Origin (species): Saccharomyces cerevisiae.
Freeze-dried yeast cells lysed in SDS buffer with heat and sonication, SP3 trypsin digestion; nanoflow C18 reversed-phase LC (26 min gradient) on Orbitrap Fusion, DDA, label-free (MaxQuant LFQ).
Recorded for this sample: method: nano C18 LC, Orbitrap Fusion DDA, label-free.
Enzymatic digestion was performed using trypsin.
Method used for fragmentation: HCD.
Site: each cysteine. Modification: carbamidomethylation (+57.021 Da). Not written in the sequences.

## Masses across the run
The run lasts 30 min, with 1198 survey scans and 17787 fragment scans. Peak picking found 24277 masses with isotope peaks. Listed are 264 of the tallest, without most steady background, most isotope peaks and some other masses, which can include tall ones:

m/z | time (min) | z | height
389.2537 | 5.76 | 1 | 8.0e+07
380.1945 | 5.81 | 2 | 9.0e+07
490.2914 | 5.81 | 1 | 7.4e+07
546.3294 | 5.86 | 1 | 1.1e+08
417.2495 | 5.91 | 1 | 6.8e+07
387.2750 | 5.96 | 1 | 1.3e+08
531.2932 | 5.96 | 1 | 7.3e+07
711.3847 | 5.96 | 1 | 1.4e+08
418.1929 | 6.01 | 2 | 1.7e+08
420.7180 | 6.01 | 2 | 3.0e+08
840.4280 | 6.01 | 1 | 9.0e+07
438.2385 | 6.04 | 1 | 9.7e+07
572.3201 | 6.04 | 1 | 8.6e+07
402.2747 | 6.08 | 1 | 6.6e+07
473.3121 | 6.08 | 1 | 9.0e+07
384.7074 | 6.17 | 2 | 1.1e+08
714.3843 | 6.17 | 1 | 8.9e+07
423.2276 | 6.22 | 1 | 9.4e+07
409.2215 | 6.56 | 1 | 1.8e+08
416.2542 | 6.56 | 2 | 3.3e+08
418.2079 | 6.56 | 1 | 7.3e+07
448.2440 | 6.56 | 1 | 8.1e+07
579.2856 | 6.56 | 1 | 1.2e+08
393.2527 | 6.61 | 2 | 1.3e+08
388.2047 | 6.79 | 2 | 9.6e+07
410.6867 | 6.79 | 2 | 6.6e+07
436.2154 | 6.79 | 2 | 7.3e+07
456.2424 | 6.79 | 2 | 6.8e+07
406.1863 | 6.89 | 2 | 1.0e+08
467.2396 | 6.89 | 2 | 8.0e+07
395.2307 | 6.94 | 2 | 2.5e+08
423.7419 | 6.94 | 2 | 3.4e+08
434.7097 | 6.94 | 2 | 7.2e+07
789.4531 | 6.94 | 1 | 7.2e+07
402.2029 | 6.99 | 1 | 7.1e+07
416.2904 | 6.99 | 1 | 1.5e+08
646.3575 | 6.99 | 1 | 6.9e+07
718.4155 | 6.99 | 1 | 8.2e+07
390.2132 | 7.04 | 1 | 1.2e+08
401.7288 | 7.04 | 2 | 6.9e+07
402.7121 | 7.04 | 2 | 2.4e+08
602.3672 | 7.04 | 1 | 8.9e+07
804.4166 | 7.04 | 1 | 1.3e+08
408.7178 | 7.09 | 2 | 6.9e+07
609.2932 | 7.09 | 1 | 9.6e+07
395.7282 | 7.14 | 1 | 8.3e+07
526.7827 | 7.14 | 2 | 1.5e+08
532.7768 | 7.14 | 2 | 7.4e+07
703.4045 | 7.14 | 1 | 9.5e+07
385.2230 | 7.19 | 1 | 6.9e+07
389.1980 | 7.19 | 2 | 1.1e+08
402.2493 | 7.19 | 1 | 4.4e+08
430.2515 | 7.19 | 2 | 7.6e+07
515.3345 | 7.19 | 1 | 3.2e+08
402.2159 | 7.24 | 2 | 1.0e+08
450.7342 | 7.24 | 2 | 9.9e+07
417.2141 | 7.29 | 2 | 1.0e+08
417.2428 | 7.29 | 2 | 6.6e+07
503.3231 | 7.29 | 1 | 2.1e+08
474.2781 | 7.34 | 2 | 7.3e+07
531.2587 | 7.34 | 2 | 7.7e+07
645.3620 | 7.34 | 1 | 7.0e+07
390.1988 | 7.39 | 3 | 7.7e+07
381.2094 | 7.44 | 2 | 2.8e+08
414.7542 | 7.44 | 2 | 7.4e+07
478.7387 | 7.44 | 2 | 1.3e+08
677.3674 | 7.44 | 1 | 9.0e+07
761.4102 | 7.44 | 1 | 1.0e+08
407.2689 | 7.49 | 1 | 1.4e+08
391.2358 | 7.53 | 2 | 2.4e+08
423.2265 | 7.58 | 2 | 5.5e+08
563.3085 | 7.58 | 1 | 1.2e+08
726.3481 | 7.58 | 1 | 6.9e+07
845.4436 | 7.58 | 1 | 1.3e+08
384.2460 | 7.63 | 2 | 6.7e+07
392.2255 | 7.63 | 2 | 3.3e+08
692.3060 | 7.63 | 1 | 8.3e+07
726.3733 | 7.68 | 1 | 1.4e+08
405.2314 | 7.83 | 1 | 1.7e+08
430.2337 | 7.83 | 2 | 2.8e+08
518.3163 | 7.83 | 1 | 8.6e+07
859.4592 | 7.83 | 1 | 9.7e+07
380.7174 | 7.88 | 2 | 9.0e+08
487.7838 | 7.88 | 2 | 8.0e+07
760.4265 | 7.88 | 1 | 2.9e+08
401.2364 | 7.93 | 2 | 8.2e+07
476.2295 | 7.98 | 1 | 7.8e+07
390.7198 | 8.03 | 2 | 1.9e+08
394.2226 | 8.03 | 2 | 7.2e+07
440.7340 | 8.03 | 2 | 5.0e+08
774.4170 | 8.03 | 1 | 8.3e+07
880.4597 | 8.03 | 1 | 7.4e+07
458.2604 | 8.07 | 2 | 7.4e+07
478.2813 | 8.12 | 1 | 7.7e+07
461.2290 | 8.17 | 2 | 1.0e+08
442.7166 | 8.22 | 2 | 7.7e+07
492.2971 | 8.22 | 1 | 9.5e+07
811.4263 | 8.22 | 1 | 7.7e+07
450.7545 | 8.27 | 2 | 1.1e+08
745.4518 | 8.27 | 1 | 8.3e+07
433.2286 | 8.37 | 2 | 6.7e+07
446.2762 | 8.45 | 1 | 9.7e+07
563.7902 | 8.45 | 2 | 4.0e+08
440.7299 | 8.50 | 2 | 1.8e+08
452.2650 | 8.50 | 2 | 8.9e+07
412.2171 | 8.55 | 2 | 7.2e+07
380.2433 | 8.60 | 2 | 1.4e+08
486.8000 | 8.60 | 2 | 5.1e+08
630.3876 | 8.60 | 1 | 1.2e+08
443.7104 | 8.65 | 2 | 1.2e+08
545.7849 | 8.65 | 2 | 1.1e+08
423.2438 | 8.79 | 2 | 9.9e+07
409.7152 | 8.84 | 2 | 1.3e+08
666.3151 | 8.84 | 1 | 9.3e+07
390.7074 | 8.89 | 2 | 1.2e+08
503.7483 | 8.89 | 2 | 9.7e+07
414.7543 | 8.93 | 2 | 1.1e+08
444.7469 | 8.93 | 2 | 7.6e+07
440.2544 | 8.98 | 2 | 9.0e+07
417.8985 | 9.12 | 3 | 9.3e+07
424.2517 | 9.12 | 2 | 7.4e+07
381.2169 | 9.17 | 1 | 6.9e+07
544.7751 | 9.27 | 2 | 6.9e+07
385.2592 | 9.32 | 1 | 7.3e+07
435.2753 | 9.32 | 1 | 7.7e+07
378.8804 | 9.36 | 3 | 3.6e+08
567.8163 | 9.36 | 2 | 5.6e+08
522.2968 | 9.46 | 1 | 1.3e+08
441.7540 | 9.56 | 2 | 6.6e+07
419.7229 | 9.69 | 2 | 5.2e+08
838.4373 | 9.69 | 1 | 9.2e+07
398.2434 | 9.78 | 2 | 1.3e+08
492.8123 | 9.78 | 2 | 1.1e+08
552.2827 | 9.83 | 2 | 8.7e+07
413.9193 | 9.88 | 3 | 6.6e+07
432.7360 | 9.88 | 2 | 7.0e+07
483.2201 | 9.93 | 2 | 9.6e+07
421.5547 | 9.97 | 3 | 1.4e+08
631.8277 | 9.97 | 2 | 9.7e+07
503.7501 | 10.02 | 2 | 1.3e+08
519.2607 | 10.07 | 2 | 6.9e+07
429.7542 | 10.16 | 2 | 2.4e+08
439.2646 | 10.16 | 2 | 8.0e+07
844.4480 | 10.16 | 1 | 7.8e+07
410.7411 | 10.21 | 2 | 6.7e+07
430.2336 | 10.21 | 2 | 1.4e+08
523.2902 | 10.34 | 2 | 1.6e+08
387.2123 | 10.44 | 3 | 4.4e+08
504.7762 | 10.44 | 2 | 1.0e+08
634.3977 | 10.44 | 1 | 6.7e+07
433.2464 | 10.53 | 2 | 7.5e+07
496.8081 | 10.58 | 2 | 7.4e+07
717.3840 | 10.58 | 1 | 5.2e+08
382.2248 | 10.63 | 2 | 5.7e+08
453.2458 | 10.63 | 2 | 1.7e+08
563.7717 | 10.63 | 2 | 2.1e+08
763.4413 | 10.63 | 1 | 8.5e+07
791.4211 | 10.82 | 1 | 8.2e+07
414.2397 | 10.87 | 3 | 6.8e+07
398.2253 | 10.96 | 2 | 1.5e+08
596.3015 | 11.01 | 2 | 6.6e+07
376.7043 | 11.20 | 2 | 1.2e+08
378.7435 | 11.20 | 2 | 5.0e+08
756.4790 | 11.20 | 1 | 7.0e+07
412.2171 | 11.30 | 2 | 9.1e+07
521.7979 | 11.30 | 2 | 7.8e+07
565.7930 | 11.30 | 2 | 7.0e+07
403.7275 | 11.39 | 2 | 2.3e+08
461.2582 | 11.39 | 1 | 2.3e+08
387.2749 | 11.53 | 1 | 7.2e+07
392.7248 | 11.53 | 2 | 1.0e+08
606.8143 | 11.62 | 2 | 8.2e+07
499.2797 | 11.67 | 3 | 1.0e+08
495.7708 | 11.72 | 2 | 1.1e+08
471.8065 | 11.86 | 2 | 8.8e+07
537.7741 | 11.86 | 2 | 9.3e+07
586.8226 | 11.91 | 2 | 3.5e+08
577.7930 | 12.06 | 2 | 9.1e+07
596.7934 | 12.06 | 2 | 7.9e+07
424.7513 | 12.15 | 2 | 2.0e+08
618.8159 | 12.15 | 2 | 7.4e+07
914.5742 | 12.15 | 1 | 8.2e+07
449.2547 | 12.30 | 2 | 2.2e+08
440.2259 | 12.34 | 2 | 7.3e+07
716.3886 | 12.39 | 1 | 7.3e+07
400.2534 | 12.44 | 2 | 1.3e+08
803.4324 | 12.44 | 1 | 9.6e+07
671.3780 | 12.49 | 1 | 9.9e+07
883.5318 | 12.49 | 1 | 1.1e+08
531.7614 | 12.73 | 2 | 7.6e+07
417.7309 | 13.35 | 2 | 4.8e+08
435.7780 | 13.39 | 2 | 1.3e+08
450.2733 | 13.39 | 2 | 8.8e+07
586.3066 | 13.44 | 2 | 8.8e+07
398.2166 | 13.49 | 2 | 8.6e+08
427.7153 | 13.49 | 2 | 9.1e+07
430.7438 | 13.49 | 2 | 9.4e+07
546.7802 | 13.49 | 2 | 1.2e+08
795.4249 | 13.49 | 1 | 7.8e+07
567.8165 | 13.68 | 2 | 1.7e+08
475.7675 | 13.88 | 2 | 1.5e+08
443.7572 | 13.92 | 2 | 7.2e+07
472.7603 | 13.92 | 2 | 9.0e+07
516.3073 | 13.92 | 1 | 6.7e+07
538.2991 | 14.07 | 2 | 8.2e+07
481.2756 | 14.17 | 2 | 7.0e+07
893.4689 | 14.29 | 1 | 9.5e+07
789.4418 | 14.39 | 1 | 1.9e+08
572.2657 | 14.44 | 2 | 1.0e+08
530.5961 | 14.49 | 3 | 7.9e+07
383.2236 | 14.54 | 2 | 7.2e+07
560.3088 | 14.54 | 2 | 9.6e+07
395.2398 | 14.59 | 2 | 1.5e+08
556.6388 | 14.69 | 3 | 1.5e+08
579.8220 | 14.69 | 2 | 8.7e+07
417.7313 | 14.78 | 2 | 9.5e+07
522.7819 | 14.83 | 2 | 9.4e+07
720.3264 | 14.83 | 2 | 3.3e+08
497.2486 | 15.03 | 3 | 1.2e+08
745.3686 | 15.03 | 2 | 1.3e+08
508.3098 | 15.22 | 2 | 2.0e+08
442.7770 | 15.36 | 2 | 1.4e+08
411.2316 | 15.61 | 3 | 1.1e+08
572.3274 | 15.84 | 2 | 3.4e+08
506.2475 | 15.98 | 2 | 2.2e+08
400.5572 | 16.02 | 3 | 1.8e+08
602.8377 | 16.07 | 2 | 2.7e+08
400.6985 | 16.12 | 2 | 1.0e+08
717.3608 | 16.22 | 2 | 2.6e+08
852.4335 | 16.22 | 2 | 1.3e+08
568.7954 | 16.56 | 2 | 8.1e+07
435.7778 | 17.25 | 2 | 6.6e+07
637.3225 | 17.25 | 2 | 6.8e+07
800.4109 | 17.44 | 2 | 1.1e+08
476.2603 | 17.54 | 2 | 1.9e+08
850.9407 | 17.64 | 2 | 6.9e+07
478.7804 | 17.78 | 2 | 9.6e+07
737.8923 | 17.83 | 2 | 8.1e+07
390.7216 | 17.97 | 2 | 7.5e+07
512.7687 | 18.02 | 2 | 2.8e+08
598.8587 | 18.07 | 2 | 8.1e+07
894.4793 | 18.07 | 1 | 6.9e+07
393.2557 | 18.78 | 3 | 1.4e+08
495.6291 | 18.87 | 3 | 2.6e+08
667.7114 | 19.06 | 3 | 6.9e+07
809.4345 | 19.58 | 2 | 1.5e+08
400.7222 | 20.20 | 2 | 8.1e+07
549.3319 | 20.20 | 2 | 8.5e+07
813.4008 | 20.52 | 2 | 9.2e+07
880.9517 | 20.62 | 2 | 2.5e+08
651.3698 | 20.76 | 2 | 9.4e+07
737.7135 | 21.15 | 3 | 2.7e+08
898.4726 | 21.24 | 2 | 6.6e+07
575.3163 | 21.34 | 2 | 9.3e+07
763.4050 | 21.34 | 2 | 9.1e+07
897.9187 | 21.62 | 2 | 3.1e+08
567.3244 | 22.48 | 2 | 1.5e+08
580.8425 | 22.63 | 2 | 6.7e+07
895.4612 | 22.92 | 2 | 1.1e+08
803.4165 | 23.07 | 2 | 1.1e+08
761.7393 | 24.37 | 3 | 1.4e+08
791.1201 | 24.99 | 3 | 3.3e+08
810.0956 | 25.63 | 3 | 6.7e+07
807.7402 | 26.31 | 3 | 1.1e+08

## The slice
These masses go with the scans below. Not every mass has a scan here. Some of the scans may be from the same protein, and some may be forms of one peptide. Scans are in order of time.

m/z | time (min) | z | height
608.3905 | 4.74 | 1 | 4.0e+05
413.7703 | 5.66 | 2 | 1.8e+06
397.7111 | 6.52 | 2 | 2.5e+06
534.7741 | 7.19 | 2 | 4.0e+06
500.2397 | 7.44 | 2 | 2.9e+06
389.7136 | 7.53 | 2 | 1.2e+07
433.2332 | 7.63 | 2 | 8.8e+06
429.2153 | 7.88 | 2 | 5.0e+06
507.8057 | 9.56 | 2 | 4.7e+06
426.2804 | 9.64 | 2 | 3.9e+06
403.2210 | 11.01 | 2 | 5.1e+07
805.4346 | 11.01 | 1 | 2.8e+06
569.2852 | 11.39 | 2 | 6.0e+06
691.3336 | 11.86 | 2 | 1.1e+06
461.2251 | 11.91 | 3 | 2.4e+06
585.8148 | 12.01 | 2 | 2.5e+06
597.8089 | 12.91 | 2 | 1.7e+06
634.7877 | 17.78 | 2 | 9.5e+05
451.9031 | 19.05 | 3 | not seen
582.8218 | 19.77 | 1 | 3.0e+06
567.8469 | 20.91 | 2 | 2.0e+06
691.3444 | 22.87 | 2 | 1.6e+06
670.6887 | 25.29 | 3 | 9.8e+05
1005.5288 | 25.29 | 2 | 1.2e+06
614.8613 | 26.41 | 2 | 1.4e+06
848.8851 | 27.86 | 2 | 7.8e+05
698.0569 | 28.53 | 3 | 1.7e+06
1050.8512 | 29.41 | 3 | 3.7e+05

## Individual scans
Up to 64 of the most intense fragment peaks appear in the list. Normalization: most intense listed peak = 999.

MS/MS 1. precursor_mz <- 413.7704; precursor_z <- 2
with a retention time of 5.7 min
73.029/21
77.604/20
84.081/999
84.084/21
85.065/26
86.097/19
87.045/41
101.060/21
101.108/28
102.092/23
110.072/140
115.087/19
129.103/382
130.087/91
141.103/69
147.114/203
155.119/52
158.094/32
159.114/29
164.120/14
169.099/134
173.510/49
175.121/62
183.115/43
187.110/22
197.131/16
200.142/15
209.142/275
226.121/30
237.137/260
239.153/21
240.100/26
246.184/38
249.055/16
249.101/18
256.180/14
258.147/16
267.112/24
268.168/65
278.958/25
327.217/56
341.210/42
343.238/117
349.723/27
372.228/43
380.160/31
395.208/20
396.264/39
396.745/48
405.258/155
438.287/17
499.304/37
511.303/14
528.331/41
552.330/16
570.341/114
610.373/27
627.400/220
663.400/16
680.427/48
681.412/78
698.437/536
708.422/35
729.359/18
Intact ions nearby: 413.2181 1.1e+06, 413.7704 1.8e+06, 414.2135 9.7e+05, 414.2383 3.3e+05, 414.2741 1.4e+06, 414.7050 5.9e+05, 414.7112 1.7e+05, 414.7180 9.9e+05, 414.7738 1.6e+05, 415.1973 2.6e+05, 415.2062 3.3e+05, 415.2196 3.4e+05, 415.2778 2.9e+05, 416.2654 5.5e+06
Suggested sequence: KAVRPQK
ID confidence: 99%
Protein: Large ribosomal subunit protein eL6B (RPL6B, P05739)
Peak labels:
- imm(K-NH3), 84.081
- a1, 101.108
- y1-H2O, 129.103
- y1-NH3, 130.087
- y1, 147.114
- b2-NH3, 183.115
- b2, 200.142
- y2-NH3, 258.147
- AVR internal, 327.217
- y6-NH3++, 341.210
- y6++, 349.723
- y3, 372.228
- parent-NH3++, 405.258
- b4-NH3, 438.287
- y4-NH3, 511.303
- y4, 528.331
- y5-NH3, 610.373
- y5, 627.400
- b6-NH3, 663.400
- b6, 680.427
- y6-NH3, 681.412
- y6, 698.437

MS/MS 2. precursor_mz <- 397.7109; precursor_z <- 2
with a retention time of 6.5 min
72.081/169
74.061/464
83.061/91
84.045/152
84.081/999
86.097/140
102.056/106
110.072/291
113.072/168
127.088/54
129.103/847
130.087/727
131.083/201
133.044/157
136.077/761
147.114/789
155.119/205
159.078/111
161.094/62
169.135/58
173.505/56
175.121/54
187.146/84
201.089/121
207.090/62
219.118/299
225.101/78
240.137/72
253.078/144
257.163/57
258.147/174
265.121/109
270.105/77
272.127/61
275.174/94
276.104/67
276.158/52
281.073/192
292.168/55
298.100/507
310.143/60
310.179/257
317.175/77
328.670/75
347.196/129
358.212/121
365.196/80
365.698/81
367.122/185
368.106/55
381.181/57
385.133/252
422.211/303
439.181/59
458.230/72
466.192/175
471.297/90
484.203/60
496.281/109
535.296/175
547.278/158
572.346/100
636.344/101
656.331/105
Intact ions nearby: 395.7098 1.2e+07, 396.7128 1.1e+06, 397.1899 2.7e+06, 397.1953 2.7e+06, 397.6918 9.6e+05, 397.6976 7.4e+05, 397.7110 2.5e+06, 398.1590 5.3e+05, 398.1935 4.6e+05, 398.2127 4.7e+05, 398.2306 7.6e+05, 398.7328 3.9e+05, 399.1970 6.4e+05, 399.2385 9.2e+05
Suggested sequence: ASTIM(ox)QK
ID confidence: 99%
Protein: Thioredoxin reductase 1 (TRR1, P29509)
Peak labels:
- imm(T), 74.061
- imm(Q-NH3), 84.045
- imm(K-NH3), 84.081
- imm(L/I), 86.097
- y1-H2O, 129.103
- y1-NH3, 130.087
- a2, 131.083
- y1, 147.114
- b2, 159.078
- y2-H2O, 257.163
- y2-NH3, 258.147
- y2, 275.174
- y3-CH4SO, 358.212
- y3, 422.211
- y4-CH4SO, 471.297
- y4, 535.296
- y5-CH4SO, 572.346
- y5, 636.344

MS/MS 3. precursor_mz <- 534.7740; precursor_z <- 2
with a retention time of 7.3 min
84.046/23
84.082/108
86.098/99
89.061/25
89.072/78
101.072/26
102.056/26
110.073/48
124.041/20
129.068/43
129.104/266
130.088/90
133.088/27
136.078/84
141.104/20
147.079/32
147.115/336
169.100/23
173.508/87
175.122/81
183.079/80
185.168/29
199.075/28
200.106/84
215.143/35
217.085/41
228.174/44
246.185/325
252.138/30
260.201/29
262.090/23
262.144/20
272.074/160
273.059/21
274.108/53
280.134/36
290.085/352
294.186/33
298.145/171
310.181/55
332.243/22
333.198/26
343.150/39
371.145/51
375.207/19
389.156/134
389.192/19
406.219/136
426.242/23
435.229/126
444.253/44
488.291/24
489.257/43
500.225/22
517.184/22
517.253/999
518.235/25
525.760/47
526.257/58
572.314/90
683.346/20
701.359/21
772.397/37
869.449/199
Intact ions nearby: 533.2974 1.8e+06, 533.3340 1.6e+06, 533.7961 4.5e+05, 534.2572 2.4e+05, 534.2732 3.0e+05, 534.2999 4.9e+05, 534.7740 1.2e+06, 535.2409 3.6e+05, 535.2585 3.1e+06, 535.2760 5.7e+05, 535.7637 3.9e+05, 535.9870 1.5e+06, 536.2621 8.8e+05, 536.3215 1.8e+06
Suggested sequence: AQPAEPQAEK
ID confidence: 95%
Other contenders: AQPAEQPAEK (confidence 5%)
The peaks leave doubt about the order of one residue pair.
Protein: Dihydrolipoyllysine-residue acetyltransferase component of pyruvate dehydrogenase complex, mitochondrial (LAT1, P12695)
Peak labels for the leading candidate:
- imm(E-H2O), 84.046
- imm(K-NH3), 84.082
- imm(Q), 101.072
- imm(E), 102.056
- y1-H2O, 129.104
- y1-NH3, 130.088
- y1, 147.115
- b2-NH3, 183.079
- b2, 200.106
- b3-NH3, 280.134
- PAE internal, 298.145
- y8++, 435.229
- y5, 572.314
- y6-H2O, 683.346
- y6, 701.359
- y7, 772.397
- y8, 869.449

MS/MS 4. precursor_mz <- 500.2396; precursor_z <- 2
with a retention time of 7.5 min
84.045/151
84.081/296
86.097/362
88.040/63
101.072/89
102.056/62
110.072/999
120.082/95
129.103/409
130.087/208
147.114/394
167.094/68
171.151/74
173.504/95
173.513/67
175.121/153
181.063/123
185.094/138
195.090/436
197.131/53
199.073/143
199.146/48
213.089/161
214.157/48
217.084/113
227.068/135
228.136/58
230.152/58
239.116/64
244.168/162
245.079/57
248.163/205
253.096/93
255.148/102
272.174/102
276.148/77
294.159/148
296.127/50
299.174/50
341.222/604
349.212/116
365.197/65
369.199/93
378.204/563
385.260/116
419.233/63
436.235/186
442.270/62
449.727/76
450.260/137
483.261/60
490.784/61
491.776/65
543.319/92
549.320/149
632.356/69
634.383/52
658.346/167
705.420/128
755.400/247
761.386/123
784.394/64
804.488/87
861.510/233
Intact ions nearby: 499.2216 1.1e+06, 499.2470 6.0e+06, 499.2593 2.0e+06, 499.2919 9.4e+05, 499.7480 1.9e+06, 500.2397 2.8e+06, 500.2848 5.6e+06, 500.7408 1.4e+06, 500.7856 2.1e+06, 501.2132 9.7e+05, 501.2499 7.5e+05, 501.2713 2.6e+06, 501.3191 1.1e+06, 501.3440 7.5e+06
Suggested sequence: EDPDTTPPK
ID confidence: 99%
Protein: Argininosuccinate synthase (ARG1, P22768)
Peak labels:
- imm(E-H2O), 84.045
- imm(K-NH3), 84.081
- imm(D), 88.040
- a1, 102.056
- y1-H2O, 129.103
- y1-NH3, 130.087
- y1, 147.114
- a2, 217.084
- b2-H2O, 227.068
- y2, 244.168
- b2, 245.079
- y3, 341.222
- y7-H2O++, 369.199
- y7++, 378.204
- y4, 442.270
- y5, 543.319
- y6, 658.346
- y7, 755.400

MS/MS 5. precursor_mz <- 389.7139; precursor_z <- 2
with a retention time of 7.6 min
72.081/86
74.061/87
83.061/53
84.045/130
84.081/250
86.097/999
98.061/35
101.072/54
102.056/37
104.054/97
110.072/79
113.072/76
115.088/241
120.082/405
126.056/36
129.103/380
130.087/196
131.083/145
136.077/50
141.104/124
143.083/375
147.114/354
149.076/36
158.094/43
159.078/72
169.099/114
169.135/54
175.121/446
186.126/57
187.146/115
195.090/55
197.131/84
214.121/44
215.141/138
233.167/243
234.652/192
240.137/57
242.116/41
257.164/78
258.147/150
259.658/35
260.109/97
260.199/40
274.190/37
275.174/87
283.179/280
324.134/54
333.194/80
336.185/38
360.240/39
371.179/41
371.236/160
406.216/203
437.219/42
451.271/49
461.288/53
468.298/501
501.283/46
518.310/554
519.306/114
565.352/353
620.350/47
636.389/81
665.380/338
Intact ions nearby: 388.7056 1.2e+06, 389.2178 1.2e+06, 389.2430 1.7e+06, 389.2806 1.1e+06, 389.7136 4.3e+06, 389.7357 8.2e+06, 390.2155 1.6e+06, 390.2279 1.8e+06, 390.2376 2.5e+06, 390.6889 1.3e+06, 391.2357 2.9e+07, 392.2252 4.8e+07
Compared with scan 2, the neutral mass is about 15.99 Da lighter. Shared peaks include scan 2's b2, y1 and y2. Moved by the same mass: that scan's y3 to 406.216, y4 to 519.306, y5 to 620.350.
Suggested sequence: ASTIMQK
ID confidence: 98%
Protein: Thioredoxin reductase 1 (TRR1, P29509)
Peak labels:
- imm(T), 74.061
- imm(Q-NH3), 84.045
- imm(K-NH3), 84.081
- imm(L/I), 86.097
- imm(Q), 101.072
- imm(M), 104.054
- y1-H2O, 129.103
- y1-NH3, 130.087
- a2, 131.083
- y1, 147.114
- b2, 159.078
- b3-H2O, 242.116
- y2-H2O, 257.164
- y2-NH3, 258.147
- y2, 275.174
- y3, 406.216
- y4, 519.306
- y5, 620.350
Apparently also in the isolation window: AAAPPPVR (2+), giving b2 143.083, y1 175.121, b3 214.121, y2 274.190, y4 468.298, y5 565.352, y6 636.389

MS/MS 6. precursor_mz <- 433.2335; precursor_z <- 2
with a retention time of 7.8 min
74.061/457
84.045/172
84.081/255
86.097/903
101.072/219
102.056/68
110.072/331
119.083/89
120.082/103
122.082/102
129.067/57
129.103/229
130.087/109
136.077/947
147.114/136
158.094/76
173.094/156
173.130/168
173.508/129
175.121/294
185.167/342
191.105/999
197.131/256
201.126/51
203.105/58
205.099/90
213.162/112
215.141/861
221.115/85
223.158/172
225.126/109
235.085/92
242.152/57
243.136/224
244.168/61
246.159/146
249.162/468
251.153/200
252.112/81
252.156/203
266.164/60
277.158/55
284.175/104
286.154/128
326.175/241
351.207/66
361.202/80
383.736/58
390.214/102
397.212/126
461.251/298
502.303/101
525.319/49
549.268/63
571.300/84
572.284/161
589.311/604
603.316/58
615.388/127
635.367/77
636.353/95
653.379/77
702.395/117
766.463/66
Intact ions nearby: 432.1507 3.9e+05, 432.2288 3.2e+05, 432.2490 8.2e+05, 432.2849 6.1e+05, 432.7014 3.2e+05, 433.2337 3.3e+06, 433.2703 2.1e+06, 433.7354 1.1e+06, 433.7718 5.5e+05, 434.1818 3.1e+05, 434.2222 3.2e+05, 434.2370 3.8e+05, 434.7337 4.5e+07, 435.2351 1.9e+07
Suggested sequence: YLQATNR
ID confidence: 99%
Protein: Homocitrate dehydratase, mitochondrial (ACO2, P39533)
Peak labels:
- imm(T), 74.061
- imm(Q-NH3), 84.045
- imm(L/I), 86.097
- imm(Q), 101.072
- imm(Y), 136.077
- y1-NH3, 158.094
- y1, 175.121
- a2, 249.162
- b2, 277.158
- y5-H2O++, 286.154
- y3, 390.214
- y4, 461.251
- y5-H2O, 571.300
- y5-NH3, 572.284
- y5, 589.311
- y6, 702.395

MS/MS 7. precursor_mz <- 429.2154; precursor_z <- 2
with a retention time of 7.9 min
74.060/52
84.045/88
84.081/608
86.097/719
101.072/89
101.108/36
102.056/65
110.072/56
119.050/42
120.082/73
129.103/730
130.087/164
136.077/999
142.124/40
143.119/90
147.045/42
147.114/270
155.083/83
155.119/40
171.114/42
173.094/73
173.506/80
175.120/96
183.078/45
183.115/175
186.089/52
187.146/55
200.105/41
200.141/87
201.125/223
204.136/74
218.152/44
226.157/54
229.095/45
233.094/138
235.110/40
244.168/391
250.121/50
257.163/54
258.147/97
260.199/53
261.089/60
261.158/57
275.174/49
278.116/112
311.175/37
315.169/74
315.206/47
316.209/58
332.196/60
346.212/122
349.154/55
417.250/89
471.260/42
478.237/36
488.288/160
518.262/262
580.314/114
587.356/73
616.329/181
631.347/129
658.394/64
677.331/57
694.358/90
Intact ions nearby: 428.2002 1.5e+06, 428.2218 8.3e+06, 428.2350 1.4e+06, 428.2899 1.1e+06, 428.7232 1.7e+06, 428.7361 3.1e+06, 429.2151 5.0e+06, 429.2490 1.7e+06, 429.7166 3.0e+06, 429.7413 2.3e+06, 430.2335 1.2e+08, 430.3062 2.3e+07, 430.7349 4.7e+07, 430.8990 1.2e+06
Suggested sequence: YNYAAQK
ID confidence: 99%
Protein: NADPH-dependent alpha-keto amide reductase (YDL124W, Q07551)
Peak labels:
- imm(Q-NH3), 84.045
- imm(K-NH3), 84.081
- imm(Q), 101.072
- imm(K), 101.108
- y1-H2O, 129.103
- y1-NH3, 130.087
- imm(Y), 136.077
- y1, 147.114
- a2, 250.121
- y2-H2O, 257.163
- y2-NH3, 258.147
- b2-NH3, 261.089
- y2, 275.174
- b2, 278.116
- y3, 346.212
- NYA internal, 349.154
- y4, 417.250
- y5, 580.314
- y6-NH3, 677.331
- y6, 694.358

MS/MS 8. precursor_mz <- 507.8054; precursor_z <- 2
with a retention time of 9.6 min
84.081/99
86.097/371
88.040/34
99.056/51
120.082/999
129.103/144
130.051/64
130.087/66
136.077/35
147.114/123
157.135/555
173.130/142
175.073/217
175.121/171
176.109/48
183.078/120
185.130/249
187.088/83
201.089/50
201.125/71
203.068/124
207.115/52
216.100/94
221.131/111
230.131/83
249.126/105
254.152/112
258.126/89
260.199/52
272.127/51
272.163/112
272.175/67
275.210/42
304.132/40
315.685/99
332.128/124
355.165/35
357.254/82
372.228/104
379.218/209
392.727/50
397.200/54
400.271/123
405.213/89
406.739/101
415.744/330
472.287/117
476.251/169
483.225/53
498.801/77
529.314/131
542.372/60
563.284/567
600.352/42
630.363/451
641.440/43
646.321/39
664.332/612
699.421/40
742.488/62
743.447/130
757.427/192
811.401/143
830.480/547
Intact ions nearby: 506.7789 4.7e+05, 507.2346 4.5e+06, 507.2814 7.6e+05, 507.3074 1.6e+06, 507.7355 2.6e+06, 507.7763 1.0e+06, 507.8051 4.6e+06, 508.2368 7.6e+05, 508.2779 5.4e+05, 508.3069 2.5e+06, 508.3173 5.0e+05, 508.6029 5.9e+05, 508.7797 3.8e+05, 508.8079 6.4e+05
Suggested sequence: ALSLTEKPR
ID confidence: 99%
Protein: NADPH-dependent alpha-keto amide reductase (YDL124W, Q07551)
Peak labels:
- imm(K-NH3), 84.081
- imm(L/I), 86.097
- a2, 157.135
- y1, 175.121
- b2, 185.130
- b3-H2O, 254.152
- b3, 272.163
- y2, 272.175
- y5++, 315.685
- y6++, 372.228
- y3, 400.271
- y7-H2O++, 406.739
- y7++, 415.744
- y8++, 472.287
- parent-H2O++, 498.801
- y4, 529.314
- y5, 630.363
- y6, 743.447
- y7, 830.480
Apparently also in the isolation window: DSFTSATER (2+), giving b2 203.068, y3 405.213, y4 476.251, y5 563.284, y6 664.332, y7 811.401

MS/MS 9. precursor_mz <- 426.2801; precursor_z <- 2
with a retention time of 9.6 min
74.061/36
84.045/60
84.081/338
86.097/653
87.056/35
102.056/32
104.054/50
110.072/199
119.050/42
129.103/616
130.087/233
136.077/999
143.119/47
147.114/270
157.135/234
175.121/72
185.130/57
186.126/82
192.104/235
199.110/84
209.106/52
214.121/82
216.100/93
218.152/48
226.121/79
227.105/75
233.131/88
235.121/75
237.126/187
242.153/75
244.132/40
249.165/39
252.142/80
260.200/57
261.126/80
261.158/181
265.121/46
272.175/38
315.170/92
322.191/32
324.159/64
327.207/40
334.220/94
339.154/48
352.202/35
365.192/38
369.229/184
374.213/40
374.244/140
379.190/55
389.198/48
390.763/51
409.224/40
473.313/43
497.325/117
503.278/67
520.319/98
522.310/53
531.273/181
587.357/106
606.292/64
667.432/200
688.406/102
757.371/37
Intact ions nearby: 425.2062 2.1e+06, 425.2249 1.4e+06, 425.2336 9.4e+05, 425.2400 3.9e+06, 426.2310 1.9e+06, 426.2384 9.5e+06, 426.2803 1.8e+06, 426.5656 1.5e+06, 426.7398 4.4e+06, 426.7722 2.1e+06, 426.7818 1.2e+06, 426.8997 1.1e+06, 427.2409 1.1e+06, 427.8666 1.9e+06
Suggested sequence: AIGIKPPR
ID confidence: 99%
Protein: Cell division control protein 48 (CDC48, P25694)
Peak labels:
- imm(K-NH3), 84.081
- imm(L/I), 86.097
- a2, 157.135
- y1, 175.121
- b2, 185.130
- b3, 242.153
- y4++, 249.165
- y2, 272.175
- y6++, 334.220
- y3-NH3, 352.202
- y3, 369.229
- y7++, 390.763
- y4, 497.325
- y6, 667.432
Apparently also in the isolation window: YTNVLNK (2+), giving y1 147.114, y2 261.158, b2 265.121, y3 374.244, y4 473.313, y5 587.357, y6 688.406

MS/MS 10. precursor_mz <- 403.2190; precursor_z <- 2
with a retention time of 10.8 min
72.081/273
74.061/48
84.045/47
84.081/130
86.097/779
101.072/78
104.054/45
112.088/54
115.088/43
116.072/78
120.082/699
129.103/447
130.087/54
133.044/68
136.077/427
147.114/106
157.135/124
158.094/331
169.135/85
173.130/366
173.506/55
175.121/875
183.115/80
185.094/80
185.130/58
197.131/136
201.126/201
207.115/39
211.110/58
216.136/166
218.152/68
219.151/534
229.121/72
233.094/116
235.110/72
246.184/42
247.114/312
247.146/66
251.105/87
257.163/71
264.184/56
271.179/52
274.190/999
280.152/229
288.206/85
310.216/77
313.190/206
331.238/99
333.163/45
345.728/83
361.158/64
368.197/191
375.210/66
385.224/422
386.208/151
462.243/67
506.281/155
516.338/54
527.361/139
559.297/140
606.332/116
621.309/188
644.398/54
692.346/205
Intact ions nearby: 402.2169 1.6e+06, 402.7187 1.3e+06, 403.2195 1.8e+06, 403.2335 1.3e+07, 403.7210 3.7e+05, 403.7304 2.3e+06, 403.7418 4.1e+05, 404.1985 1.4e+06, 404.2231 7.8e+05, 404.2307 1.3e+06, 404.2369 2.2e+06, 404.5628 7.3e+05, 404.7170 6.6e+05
Suggested sequence: IADSMIR
ID confidence: 99%
Protein: Trehalose synthase complex regulatory subunit TPS3 (TPS3, P38426)
Peak labels:
- imm(L/I), 86.097
- imm(M), 104.054
- imm(R-NH3), 112.088
- a2, 157.135
- y1-NH3, 158.094
- y1, 175.121
- b2, 185.130
- y2-NH3, 271.179
- y2, 288.206
- y4, 506.281
- y5, 621.309
- y6, 692.346

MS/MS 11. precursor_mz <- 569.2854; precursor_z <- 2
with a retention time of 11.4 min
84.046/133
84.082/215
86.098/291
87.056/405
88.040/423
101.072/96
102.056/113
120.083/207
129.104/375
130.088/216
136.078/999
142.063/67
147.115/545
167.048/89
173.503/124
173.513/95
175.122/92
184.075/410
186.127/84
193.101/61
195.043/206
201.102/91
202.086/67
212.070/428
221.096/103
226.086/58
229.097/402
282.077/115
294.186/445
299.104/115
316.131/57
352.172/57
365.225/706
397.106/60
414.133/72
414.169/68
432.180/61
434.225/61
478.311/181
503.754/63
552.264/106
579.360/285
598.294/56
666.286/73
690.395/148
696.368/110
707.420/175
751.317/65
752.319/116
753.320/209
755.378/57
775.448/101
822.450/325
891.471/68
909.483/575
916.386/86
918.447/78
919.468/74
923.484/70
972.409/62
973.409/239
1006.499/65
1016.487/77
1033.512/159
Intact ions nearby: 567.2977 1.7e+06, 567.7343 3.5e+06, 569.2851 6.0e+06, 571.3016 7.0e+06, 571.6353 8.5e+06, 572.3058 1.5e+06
Suggested sequence: NNSDQTIAFK
ID confidence: 99%
Protein: Vesicle-associated membrane protein-associated protein SCS2 (SCS2, P40075)
Peak labels:
- imm(Q-NH3), 84.046
- imm(K-NH3), 84.082
- imm(L/I), 86.098
- a1, 87.056
- imm(D), 88.040
- imm(Q), 101.072
- imm(F), 120.083
- y1-H2O, 129.104
- y1-NH3, 130.088
- y1, 147.115
- NS-H2O internal, 184.075
- a2, 201.102
- NS internal, 202.086
- b2-NH3, 212.070
- b2, 229.097
- y2, 294.186
- b3-NH3, 299.104
- b3, 316.131
- y3, 365.225
- b4-NH3, 414.133
- SDQT internal, 432.180
- y4, 478.311
- y9-NH3++, 503.754
- y5, 579.360
- y6-NH3, 690.395
- y6, 707.420
- y7, 822.450
- y8-H2O, 891.471
- y8, 909.483
- y9-NH3, 1006.499

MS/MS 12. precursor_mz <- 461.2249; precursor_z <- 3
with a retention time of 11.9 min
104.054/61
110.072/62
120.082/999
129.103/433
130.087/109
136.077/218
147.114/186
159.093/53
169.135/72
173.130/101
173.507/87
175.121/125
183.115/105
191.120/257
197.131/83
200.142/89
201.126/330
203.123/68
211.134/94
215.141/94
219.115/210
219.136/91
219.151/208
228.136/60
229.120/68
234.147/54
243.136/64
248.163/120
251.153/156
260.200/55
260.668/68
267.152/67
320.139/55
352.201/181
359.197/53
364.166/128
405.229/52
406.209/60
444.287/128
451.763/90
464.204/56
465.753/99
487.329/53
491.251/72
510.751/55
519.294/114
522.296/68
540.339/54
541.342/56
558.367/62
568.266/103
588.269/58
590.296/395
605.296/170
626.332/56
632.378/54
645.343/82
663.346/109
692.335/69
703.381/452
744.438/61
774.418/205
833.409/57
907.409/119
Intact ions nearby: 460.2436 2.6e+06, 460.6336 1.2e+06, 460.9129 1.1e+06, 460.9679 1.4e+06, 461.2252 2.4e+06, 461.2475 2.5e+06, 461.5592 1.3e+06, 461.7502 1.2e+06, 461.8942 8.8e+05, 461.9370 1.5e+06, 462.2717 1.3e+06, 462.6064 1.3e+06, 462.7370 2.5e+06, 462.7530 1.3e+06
Suggested sequence: FVDLDEAKDSDK
ID confidence: 90%
Protein: Aspartate--tRNA ligase, cytoplasmic (DPS1, P04802)
Peak labels:
- imm(F), 120.082
- y1-H2O, 129.103
- y1-NH3, 130.087
- y1, 147.114
- a2, 219.151
- y4, 464.204
- y9++, 510.751
- y10++, 568.266
- y8, 907.409

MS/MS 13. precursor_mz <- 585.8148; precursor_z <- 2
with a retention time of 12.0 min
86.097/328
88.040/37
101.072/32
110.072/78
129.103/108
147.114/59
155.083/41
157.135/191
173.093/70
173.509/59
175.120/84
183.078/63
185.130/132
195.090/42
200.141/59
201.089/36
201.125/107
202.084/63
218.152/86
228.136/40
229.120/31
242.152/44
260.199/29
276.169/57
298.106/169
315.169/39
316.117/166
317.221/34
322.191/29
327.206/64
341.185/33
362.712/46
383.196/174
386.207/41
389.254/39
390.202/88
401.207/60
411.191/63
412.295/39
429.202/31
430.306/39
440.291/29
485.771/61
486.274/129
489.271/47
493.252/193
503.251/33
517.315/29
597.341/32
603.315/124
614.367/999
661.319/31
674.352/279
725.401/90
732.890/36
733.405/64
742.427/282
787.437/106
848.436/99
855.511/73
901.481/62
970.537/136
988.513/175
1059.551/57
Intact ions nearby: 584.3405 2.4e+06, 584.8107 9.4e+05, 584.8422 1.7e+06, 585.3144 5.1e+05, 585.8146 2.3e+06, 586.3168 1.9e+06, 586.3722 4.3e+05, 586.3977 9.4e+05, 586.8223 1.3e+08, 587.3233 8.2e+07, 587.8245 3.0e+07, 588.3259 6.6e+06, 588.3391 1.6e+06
Suggested sequence: EADIQPQLTR
ID confidence: 99%
Protein: Chorismate synthase ARO2 (ARO2, P28777)
Peak labels:
- imm(L/I), 86.097
- imm(D), 88.040
- imm(Q), 101.072
- a2, 173.093
- y1, 175.120
- b2-H2O, 183.078
- b2, 201.089
- DI-CO internal, 201.125
- DI internal, 229.120
- IQ internal, 242.152
- y2, 276.169
- b3-H2O, 298.106
- b3, 316.117
- y6-H2O++, 362.712
- y3, 389.254
- a4, 401.207
- b4-H2O, 411.191
- b4, 429.202
- y8++, 485.771
- y4, 517.315
- y5-NH3, 597.341
- y5, 614.367
- y6-NH3, 725.401
- y6, 742.427
- y7, 855.511
- y8, 970.537

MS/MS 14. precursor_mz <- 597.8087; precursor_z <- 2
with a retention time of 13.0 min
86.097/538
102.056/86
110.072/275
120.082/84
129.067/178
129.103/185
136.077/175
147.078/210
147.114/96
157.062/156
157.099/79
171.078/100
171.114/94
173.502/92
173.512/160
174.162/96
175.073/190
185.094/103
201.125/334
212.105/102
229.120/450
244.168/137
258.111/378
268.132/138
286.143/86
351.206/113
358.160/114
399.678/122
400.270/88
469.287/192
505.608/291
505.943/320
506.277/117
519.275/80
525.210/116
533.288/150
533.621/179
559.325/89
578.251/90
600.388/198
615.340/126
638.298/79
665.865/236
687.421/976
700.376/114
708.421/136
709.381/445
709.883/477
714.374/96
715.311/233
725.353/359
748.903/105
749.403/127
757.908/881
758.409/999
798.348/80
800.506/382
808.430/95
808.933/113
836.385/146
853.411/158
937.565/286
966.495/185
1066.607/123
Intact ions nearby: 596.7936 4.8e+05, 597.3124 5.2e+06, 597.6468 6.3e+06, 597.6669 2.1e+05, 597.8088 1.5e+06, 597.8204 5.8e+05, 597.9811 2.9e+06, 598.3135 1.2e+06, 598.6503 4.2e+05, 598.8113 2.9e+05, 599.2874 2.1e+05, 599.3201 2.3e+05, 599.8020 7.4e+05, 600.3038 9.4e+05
Suggested sequence: VEIQSGTEFGK
ID confidence: 99%
Protein: Chorismate synthase ARO2 (ARO2, P28777)
Peak labels:
- imm(L/I), 86.097
- imm(E), 102.056
- imm(F), 120.082
- y1-H2O, 129.103
- y1, 147.114
- a2, 201.125
- b2, 229.120
- y3, 351.206
- y7, 725.353
- y8-NH3, 836.385
- y8, 853.411
- y9, 966.495

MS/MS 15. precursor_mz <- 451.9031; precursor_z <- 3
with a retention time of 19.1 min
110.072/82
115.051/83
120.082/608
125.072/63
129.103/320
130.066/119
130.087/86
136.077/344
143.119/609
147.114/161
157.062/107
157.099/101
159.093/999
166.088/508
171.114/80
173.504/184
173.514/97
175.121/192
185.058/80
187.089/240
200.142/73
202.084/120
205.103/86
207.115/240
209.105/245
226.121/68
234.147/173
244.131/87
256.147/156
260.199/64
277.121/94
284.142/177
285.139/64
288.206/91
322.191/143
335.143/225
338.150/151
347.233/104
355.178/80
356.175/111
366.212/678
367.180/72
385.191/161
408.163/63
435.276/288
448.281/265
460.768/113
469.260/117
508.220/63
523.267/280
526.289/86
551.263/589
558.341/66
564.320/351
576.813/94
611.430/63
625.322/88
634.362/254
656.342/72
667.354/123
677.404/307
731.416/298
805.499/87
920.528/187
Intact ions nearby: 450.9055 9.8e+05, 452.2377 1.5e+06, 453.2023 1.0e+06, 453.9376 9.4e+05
Suggested sequence: SNTMDKLELFR
ID confidence: 99%
Protein: Cell division control protein 48 (CDC48, P25694)
Peak labels:
- imm(F), 120.082
- y1, 175.121
- b2-NH3, 185.058
- b2, 202.084
- y2, 322.191
- y3, 435.276
- y7++, 460.768
- y8++, 526.289
- y4, 564.320
- y9++, 576.813
- y10-NH3++, 625.322
- y5, 677.404
- y6, 805.499
- y7, 920.528

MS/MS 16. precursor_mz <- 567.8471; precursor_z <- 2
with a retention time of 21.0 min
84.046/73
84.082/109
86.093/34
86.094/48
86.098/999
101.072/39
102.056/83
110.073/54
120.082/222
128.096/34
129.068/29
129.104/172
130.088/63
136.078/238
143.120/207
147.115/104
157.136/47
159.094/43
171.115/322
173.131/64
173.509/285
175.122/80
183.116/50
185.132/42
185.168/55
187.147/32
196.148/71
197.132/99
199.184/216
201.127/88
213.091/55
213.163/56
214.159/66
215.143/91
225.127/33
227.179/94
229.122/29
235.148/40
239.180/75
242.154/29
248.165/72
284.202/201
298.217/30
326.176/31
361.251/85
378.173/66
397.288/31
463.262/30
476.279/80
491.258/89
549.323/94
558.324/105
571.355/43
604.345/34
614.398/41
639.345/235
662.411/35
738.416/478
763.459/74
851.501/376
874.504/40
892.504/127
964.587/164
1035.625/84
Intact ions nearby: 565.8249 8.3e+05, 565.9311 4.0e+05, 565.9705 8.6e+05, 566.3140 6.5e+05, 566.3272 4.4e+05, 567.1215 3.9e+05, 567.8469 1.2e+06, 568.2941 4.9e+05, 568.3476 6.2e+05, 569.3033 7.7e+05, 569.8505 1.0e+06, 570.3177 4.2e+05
Suggested sequence: VAIIVYDITK
ID confidence: 99%
Protein: GTP-binding protein YPT6 (YPT6, Q99260)
Peak labels:
- imm(K-NH3), 84.082
- imm(L/I), 86.098
- y1-H2O, 129.104
- y1-NH3, 130.088
- imm(Y), 136.078
- a2, 143.120
- y1, 147.115
- AI-CO internal, 157.136
- b2, 171.115
- AI internal, 185.132
- IV-CO internal, 185.168
- IT-CO internal, 187.147
- IT-H2O internal, 197.132
- II-CO internal, 199.184
- DI-CO internal, 201.127
- IV internal, 213.163
- IT internal, 215.143
- II internal, 227.179
- DI internal, 229.122
- y2, 248.165
- b3, 284.202
- AII internal, 298.217
- y3, 361.251
- VYD internal, 378.173
- b4, 397.288
- y4, 476.279
- IVYD internal, 491.258
- y5, 639.345
- y6, 738.416
- y7, 851.501
- y8, 964.587
- y9, 1035.625

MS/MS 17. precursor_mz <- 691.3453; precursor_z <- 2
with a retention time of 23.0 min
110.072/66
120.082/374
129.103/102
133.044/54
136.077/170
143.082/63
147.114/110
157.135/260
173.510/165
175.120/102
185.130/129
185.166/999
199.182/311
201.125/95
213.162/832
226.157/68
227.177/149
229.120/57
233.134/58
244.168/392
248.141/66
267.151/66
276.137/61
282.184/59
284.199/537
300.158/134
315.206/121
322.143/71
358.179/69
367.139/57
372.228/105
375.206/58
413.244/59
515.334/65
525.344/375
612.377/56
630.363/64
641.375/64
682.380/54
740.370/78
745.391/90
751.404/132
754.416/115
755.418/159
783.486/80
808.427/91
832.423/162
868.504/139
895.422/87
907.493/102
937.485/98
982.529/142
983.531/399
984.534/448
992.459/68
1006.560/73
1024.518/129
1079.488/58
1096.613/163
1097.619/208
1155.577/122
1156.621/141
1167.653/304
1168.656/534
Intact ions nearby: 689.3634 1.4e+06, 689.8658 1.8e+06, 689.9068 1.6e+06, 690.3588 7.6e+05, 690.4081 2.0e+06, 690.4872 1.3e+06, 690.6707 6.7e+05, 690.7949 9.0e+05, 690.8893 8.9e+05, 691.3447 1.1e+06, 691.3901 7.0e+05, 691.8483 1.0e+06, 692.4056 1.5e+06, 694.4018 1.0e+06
Suggested sequence: AAGSASWGELFTGK
ID confidence: 60%
Other contenders: something unlisted (confidence 40%)
Protein: Low-affinity glucose transporter HXT3 (HXT3, P32466), if the peptide is right
Peak labels:
- imm(F), 120.082
- y1-H2O, 129.103
- b2, 143.082
- y1, 147.114
- b5, 358.179
- y7, 751.404
- y8, 937.485
- y9, 1024.518

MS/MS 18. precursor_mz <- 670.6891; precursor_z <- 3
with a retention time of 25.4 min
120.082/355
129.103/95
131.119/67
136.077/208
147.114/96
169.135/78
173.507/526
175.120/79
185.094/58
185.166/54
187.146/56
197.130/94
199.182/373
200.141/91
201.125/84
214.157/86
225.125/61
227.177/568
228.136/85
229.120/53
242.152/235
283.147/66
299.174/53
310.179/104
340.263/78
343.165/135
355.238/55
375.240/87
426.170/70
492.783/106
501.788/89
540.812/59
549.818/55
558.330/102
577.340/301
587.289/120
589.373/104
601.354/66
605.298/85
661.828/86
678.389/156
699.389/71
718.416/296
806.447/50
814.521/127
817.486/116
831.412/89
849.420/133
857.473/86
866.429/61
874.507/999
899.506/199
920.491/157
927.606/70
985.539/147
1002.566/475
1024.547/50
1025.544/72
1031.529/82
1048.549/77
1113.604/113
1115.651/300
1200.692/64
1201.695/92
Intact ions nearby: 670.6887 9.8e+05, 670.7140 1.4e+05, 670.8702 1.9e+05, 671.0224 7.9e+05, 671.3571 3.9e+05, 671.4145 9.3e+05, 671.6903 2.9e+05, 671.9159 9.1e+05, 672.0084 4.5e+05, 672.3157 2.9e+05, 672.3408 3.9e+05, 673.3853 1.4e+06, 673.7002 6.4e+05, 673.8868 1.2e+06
Suggested sequence: QIEFSPFLQNQTPGIYK
ID confidence: 99%
Protein: NADPH-dependent alpha-keto amide reductase (YDL124W, Q07551)
Peak labels:
- imm(F), 120.082
- y1-H2O, 129.103
- imm(Y), 136.077
- y1, 147.114
- a2, 214.157
- b2-NH3, 225.125
- b2, 242.152
- y2, 310.179
- y5, 577.340
- b5-H2O, 587.289
- b5, 605.298
- y6, 678.389
- y7, 806.447
- b7-H2O, 831.412
- b7, 849.420
- y8, 920.491
- y9-NH3, 1031.529
- y9, 1048.549

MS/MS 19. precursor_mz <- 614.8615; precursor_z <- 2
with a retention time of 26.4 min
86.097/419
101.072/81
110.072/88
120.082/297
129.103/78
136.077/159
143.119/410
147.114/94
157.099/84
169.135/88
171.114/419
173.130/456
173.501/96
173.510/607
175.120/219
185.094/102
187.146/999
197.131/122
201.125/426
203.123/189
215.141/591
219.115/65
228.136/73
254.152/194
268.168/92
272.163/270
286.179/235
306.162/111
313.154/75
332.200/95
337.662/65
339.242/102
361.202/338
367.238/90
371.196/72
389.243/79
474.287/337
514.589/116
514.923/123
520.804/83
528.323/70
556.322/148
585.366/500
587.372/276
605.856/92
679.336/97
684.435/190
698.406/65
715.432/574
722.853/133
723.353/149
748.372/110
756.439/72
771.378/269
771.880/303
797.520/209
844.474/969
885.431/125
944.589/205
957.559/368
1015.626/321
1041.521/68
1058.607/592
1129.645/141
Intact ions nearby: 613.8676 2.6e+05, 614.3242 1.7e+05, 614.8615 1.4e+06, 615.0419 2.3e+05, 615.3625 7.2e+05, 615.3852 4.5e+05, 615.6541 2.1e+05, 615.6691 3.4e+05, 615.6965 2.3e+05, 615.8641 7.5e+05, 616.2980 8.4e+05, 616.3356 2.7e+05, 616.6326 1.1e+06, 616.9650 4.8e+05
Suggested sequence: VATLEQILWR
ID confidence: 99%
Protein: V-type proton ATPase subunit a, vacuolar isoform (VPH1, P32563)
Peak labels:
- imm(L/I), 86.097
- imm(Q), 101.072
- a2, 143.119
- b2, 171.114
- y1, 175.120
- b3-H2O, 254.152
- b3, 272.163
- y2, 361.202
- b4-H2O, 367.238
- LEQ internal, 371.196
- y3, 474.287
- y8-H2O++, 520.804
- y9-H2O++, 556.322
- y4, 587.372
- parent-H2O++, 605.856
- y5-NH3, 698.406
- y5, 715.432
- y6, 844.474
- y7, 957.559
- y8, 1058.607
- y9, 1129.645
Apparently also in the isolation window: TLAFLVPVIEK (2+), giving y1 147.114, b2 215.141, b3 286.179, y3 389.243, y5 585.366, y6 684.435, y7 797.520, y8 944.589, y9 1015.626

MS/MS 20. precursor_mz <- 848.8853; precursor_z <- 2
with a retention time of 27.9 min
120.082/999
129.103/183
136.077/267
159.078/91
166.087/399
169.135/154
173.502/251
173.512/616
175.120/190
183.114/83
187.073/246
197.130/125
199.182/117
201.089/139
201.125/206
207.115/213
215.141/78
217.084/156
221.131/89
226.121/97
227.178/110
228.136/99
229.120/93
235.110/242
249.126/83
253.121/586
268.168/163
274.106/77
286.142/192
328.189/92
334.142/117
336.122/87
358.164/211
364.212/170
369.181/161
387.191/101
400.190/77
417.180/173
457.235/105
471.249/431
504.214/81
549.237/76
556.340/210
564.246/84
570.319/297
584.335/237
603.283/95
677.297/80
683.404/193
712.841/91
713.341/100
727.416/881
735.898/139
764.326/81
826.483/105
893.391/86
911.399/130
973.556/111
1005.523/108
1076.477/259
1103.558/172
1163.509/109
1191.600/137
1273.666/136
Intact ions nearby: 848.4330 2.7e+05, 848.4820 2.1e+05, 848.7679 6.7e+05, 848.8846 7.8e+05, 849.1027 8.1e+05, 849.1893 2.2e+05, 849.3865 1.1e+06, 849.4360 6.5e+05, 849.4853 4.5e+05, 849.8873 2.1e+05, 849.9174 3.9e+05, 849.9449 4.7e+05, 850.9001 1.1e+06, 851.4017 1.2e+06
Suggested sequence: GEVTFSPYSNSGAFSF
ID confidence: 99%
Protein: Secreted protein CSS1 (CSS1, P40442) (or a close relative)
Peak labels:
- imm(F), 120.082
- imm(Y), 136.077
- a2, 159.078
- y1, 166.087
- b2, 187.073
- y2-H2O, 235.110
- y2, 253.121
- b3, 286.142
- b4-H2O, 369.181
- b4, 387.191
- y3, 400.190
- PYSNS internal, 549.237
- b6-H2O, 603.283
- y10, 1076.477
- y11, 1163.509

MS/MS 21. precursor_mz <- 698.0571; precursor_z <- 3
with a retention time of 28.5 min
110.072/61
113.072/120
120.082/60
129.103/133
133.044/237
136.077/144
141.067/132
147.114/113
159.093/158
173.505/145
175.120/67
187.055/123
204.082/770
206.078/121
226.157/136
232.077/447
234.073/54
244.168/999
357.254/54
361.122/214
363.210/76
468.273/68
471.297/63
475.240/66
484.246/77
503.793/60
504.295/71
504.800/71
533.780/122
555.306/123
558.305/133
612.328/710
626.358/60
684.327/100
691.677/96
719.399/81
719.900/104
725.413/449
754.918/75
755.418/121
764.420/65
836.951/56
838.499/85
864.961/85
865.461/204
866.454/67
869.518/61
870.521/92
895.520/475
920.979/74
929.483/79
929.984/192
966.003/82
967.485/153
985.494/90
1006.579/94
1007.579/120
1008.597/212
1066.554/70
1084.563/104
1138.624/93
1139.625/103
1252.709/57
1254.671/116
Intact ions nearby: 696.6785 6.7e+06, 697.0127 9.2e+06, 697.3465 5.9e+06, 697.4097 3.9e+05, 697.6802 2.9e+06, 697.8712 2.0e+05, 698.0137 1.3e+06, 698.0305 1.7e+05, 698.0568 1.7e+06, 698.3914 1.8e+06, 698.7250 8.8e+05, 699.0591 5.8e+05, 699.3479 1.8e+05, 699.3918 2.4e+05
Suggested sequence: LPETENLSTVIGILGSGVHR
ID confidence: 99%
Protein: Protein SDS23 (SDS23, P53172)
Peak labels:
- imm(H), 110.072
- y1, 175.120
- y7++, 363.210
- y4, 468.273
- y5, 555.306
- y6, 612.328
- b6, 684.327
- y7, 725.413
- y8, 838.499
- y9, 895.520
- b9-H2O, 967.485
- b9, 985.494
- y10, 1008.597
- b10-H2O, 1066.554
- b10, 1084.563
- b12, 1254.671

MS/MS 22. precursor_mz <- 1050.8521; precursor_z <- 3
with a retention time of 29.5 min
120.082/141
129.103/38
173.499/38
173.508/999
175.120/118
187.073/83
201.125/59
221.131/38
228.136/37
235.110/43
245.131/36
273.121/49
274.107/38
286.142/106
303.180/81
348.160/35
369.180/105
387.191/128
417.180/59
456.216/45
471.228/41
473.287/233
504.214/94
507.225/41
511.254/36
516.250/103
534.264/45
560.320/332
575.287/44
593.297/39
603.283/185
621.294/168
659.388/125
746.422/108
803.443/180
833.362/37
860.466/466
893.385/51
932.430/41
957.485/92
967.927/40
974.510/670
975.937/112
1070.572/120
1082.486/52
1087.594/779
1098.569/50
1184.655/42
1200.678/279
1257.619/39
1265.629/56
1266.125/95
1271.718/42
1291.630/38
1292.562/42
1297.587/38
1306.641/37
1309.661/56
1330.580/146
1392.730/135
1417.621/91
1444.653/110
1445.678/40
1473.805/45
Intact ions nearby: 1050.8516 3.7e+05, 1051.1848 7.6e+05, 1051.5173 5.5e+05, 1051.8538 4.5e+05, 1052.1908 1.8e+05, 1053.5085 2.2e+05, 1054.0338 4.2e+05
Against scan 20, this peptide measures about 1453.78 Da heavier. Shared peaks include scan 20's b2, b3 and b4.
Suggested sequence: GEVTFSPYSNSGAFSFSNAILNGGSVSGLQR
ID confidence: 99%
Protein: Secreted protein CSS1 (CSS1, P40442) (or a close relative)
Peak labels:
- imm(F), 120.082
- y1, 175.120
- b2, 187.073
- VT internal, 201.125
- LN internal, 228.136
- FS internal, 235.110
- SNA internal, 273.121
- b3, 286.142
- y2, 303.180
- SPY internal, 348.160
- b4-H2O, 369.180
- b4, 387.191
- y4, 473.287
- b5-H2O, 516.250
- b5, 534.264
- y5, 560.320
- a6, 593.297
- b6-H2O, 603.283
- b6, 621.294
- y6, 659.388
- y7, 746.422
- y8, 803.443
- y9, 860.466
- y10-NH3, 957.485
- y10, 974.510
- y11-NH3, 1070.572
- b10, 1082.486
- y11, 1087.594
- y12, 1200.678
- y25++, 1265.629
- y25++ isotope, 1266.125
- y13, 1271.718
- b13, 1297.587
- b14, 1444.653

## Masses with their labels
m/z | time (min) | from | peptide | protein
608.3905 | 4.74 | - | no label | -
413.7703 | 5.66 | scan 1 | KAVRPQK | RPL6B
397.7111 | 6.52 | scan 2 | ASTIM(ox)QK | TRR1
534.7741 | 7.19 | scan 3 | AQPAEPQAEK | LAT1
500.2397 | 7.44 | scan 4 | EDPDTTPPK | ARG1
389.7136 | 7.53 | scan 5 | ASTIMQK | TRR1
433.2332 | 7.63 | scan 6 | YLQATNR | ACO2
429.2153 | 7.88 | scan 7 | YNYAAQK | YDL124W
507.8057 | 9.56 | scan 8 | ALSLTEKPR | YDL124W
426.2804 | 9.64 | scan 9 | AIGIKPPR | CDC48
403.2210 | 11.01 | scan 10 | IADSMIR | TPS3
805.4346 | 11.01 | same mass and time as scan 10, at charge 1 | IADSMIR | TPS3
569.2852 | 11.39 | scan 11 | NNSDQTIAFK | SCS2
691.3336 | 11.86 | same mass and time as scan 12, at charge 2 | FVDLDEAKDSDK | DPS1
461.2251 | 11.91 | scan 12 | FVDLDEAKDSDK | DPS1
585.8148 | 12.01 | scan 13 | EADIQPQLTR | ARO2
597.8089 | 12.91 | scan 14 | VEIQSGTEFGK | ARO2
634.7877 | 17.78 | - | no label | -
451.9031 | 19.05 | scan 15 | SNTMDKLELFR | CDC48
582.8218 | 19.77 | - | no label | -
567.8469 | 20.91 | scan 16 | VAIIVYDITK | YPT6
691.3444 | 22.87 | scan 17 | AAGSASWGELFTGK (uncertain) | HXT3, if the peptide is right
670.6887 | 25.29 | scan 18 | QIEFSPFLQNQTPGIYK | YDL124W
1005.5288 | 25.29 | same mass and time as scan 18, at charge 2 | QIEFSPFLQNQTPGIYK | YDL124W
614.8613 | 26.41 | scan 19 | VATLEQILWR | VPH1
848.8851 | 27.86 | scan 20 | GEVTFSPYSNSGAFSF | CSS1 (or a close relative)
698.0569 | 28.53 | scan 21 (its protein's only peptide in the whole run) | LPETENLSTVIGILGSGVHR | SDS23 (rests on one peptide)
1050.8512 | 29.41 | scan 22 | GEVTFSPYSNSGAFSFSNAILNGGSVSGLQR | CSS1 (or a close relative)

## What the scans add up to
- Scans 7, 8 and 18: 3 peptides of NADPH-dependent alpha-keto amide reductase (YDL124W, Q07551). These scans cover residues 73-81, 179-195 and 305-311 of its 312 residues.
- Scans 9 and 15: 2 peptides of Cell division control protein 48 (CDC48, P25694). These scans cover residues 53-63 and 242-249 of its 835 residues.
- Scans 13 and 14: 2 peptides of Chorismate synthase ARO2 (ARO2, P28777). These scans cover residues 36-45 and 63-73 of its 376 residues.
- Scans 20 and 22: 2 peptides of Secreted protein CSS1 (CSS1, P40442). These scans cover residues 421-451 of its 995 residues. Each could also come from a close relative.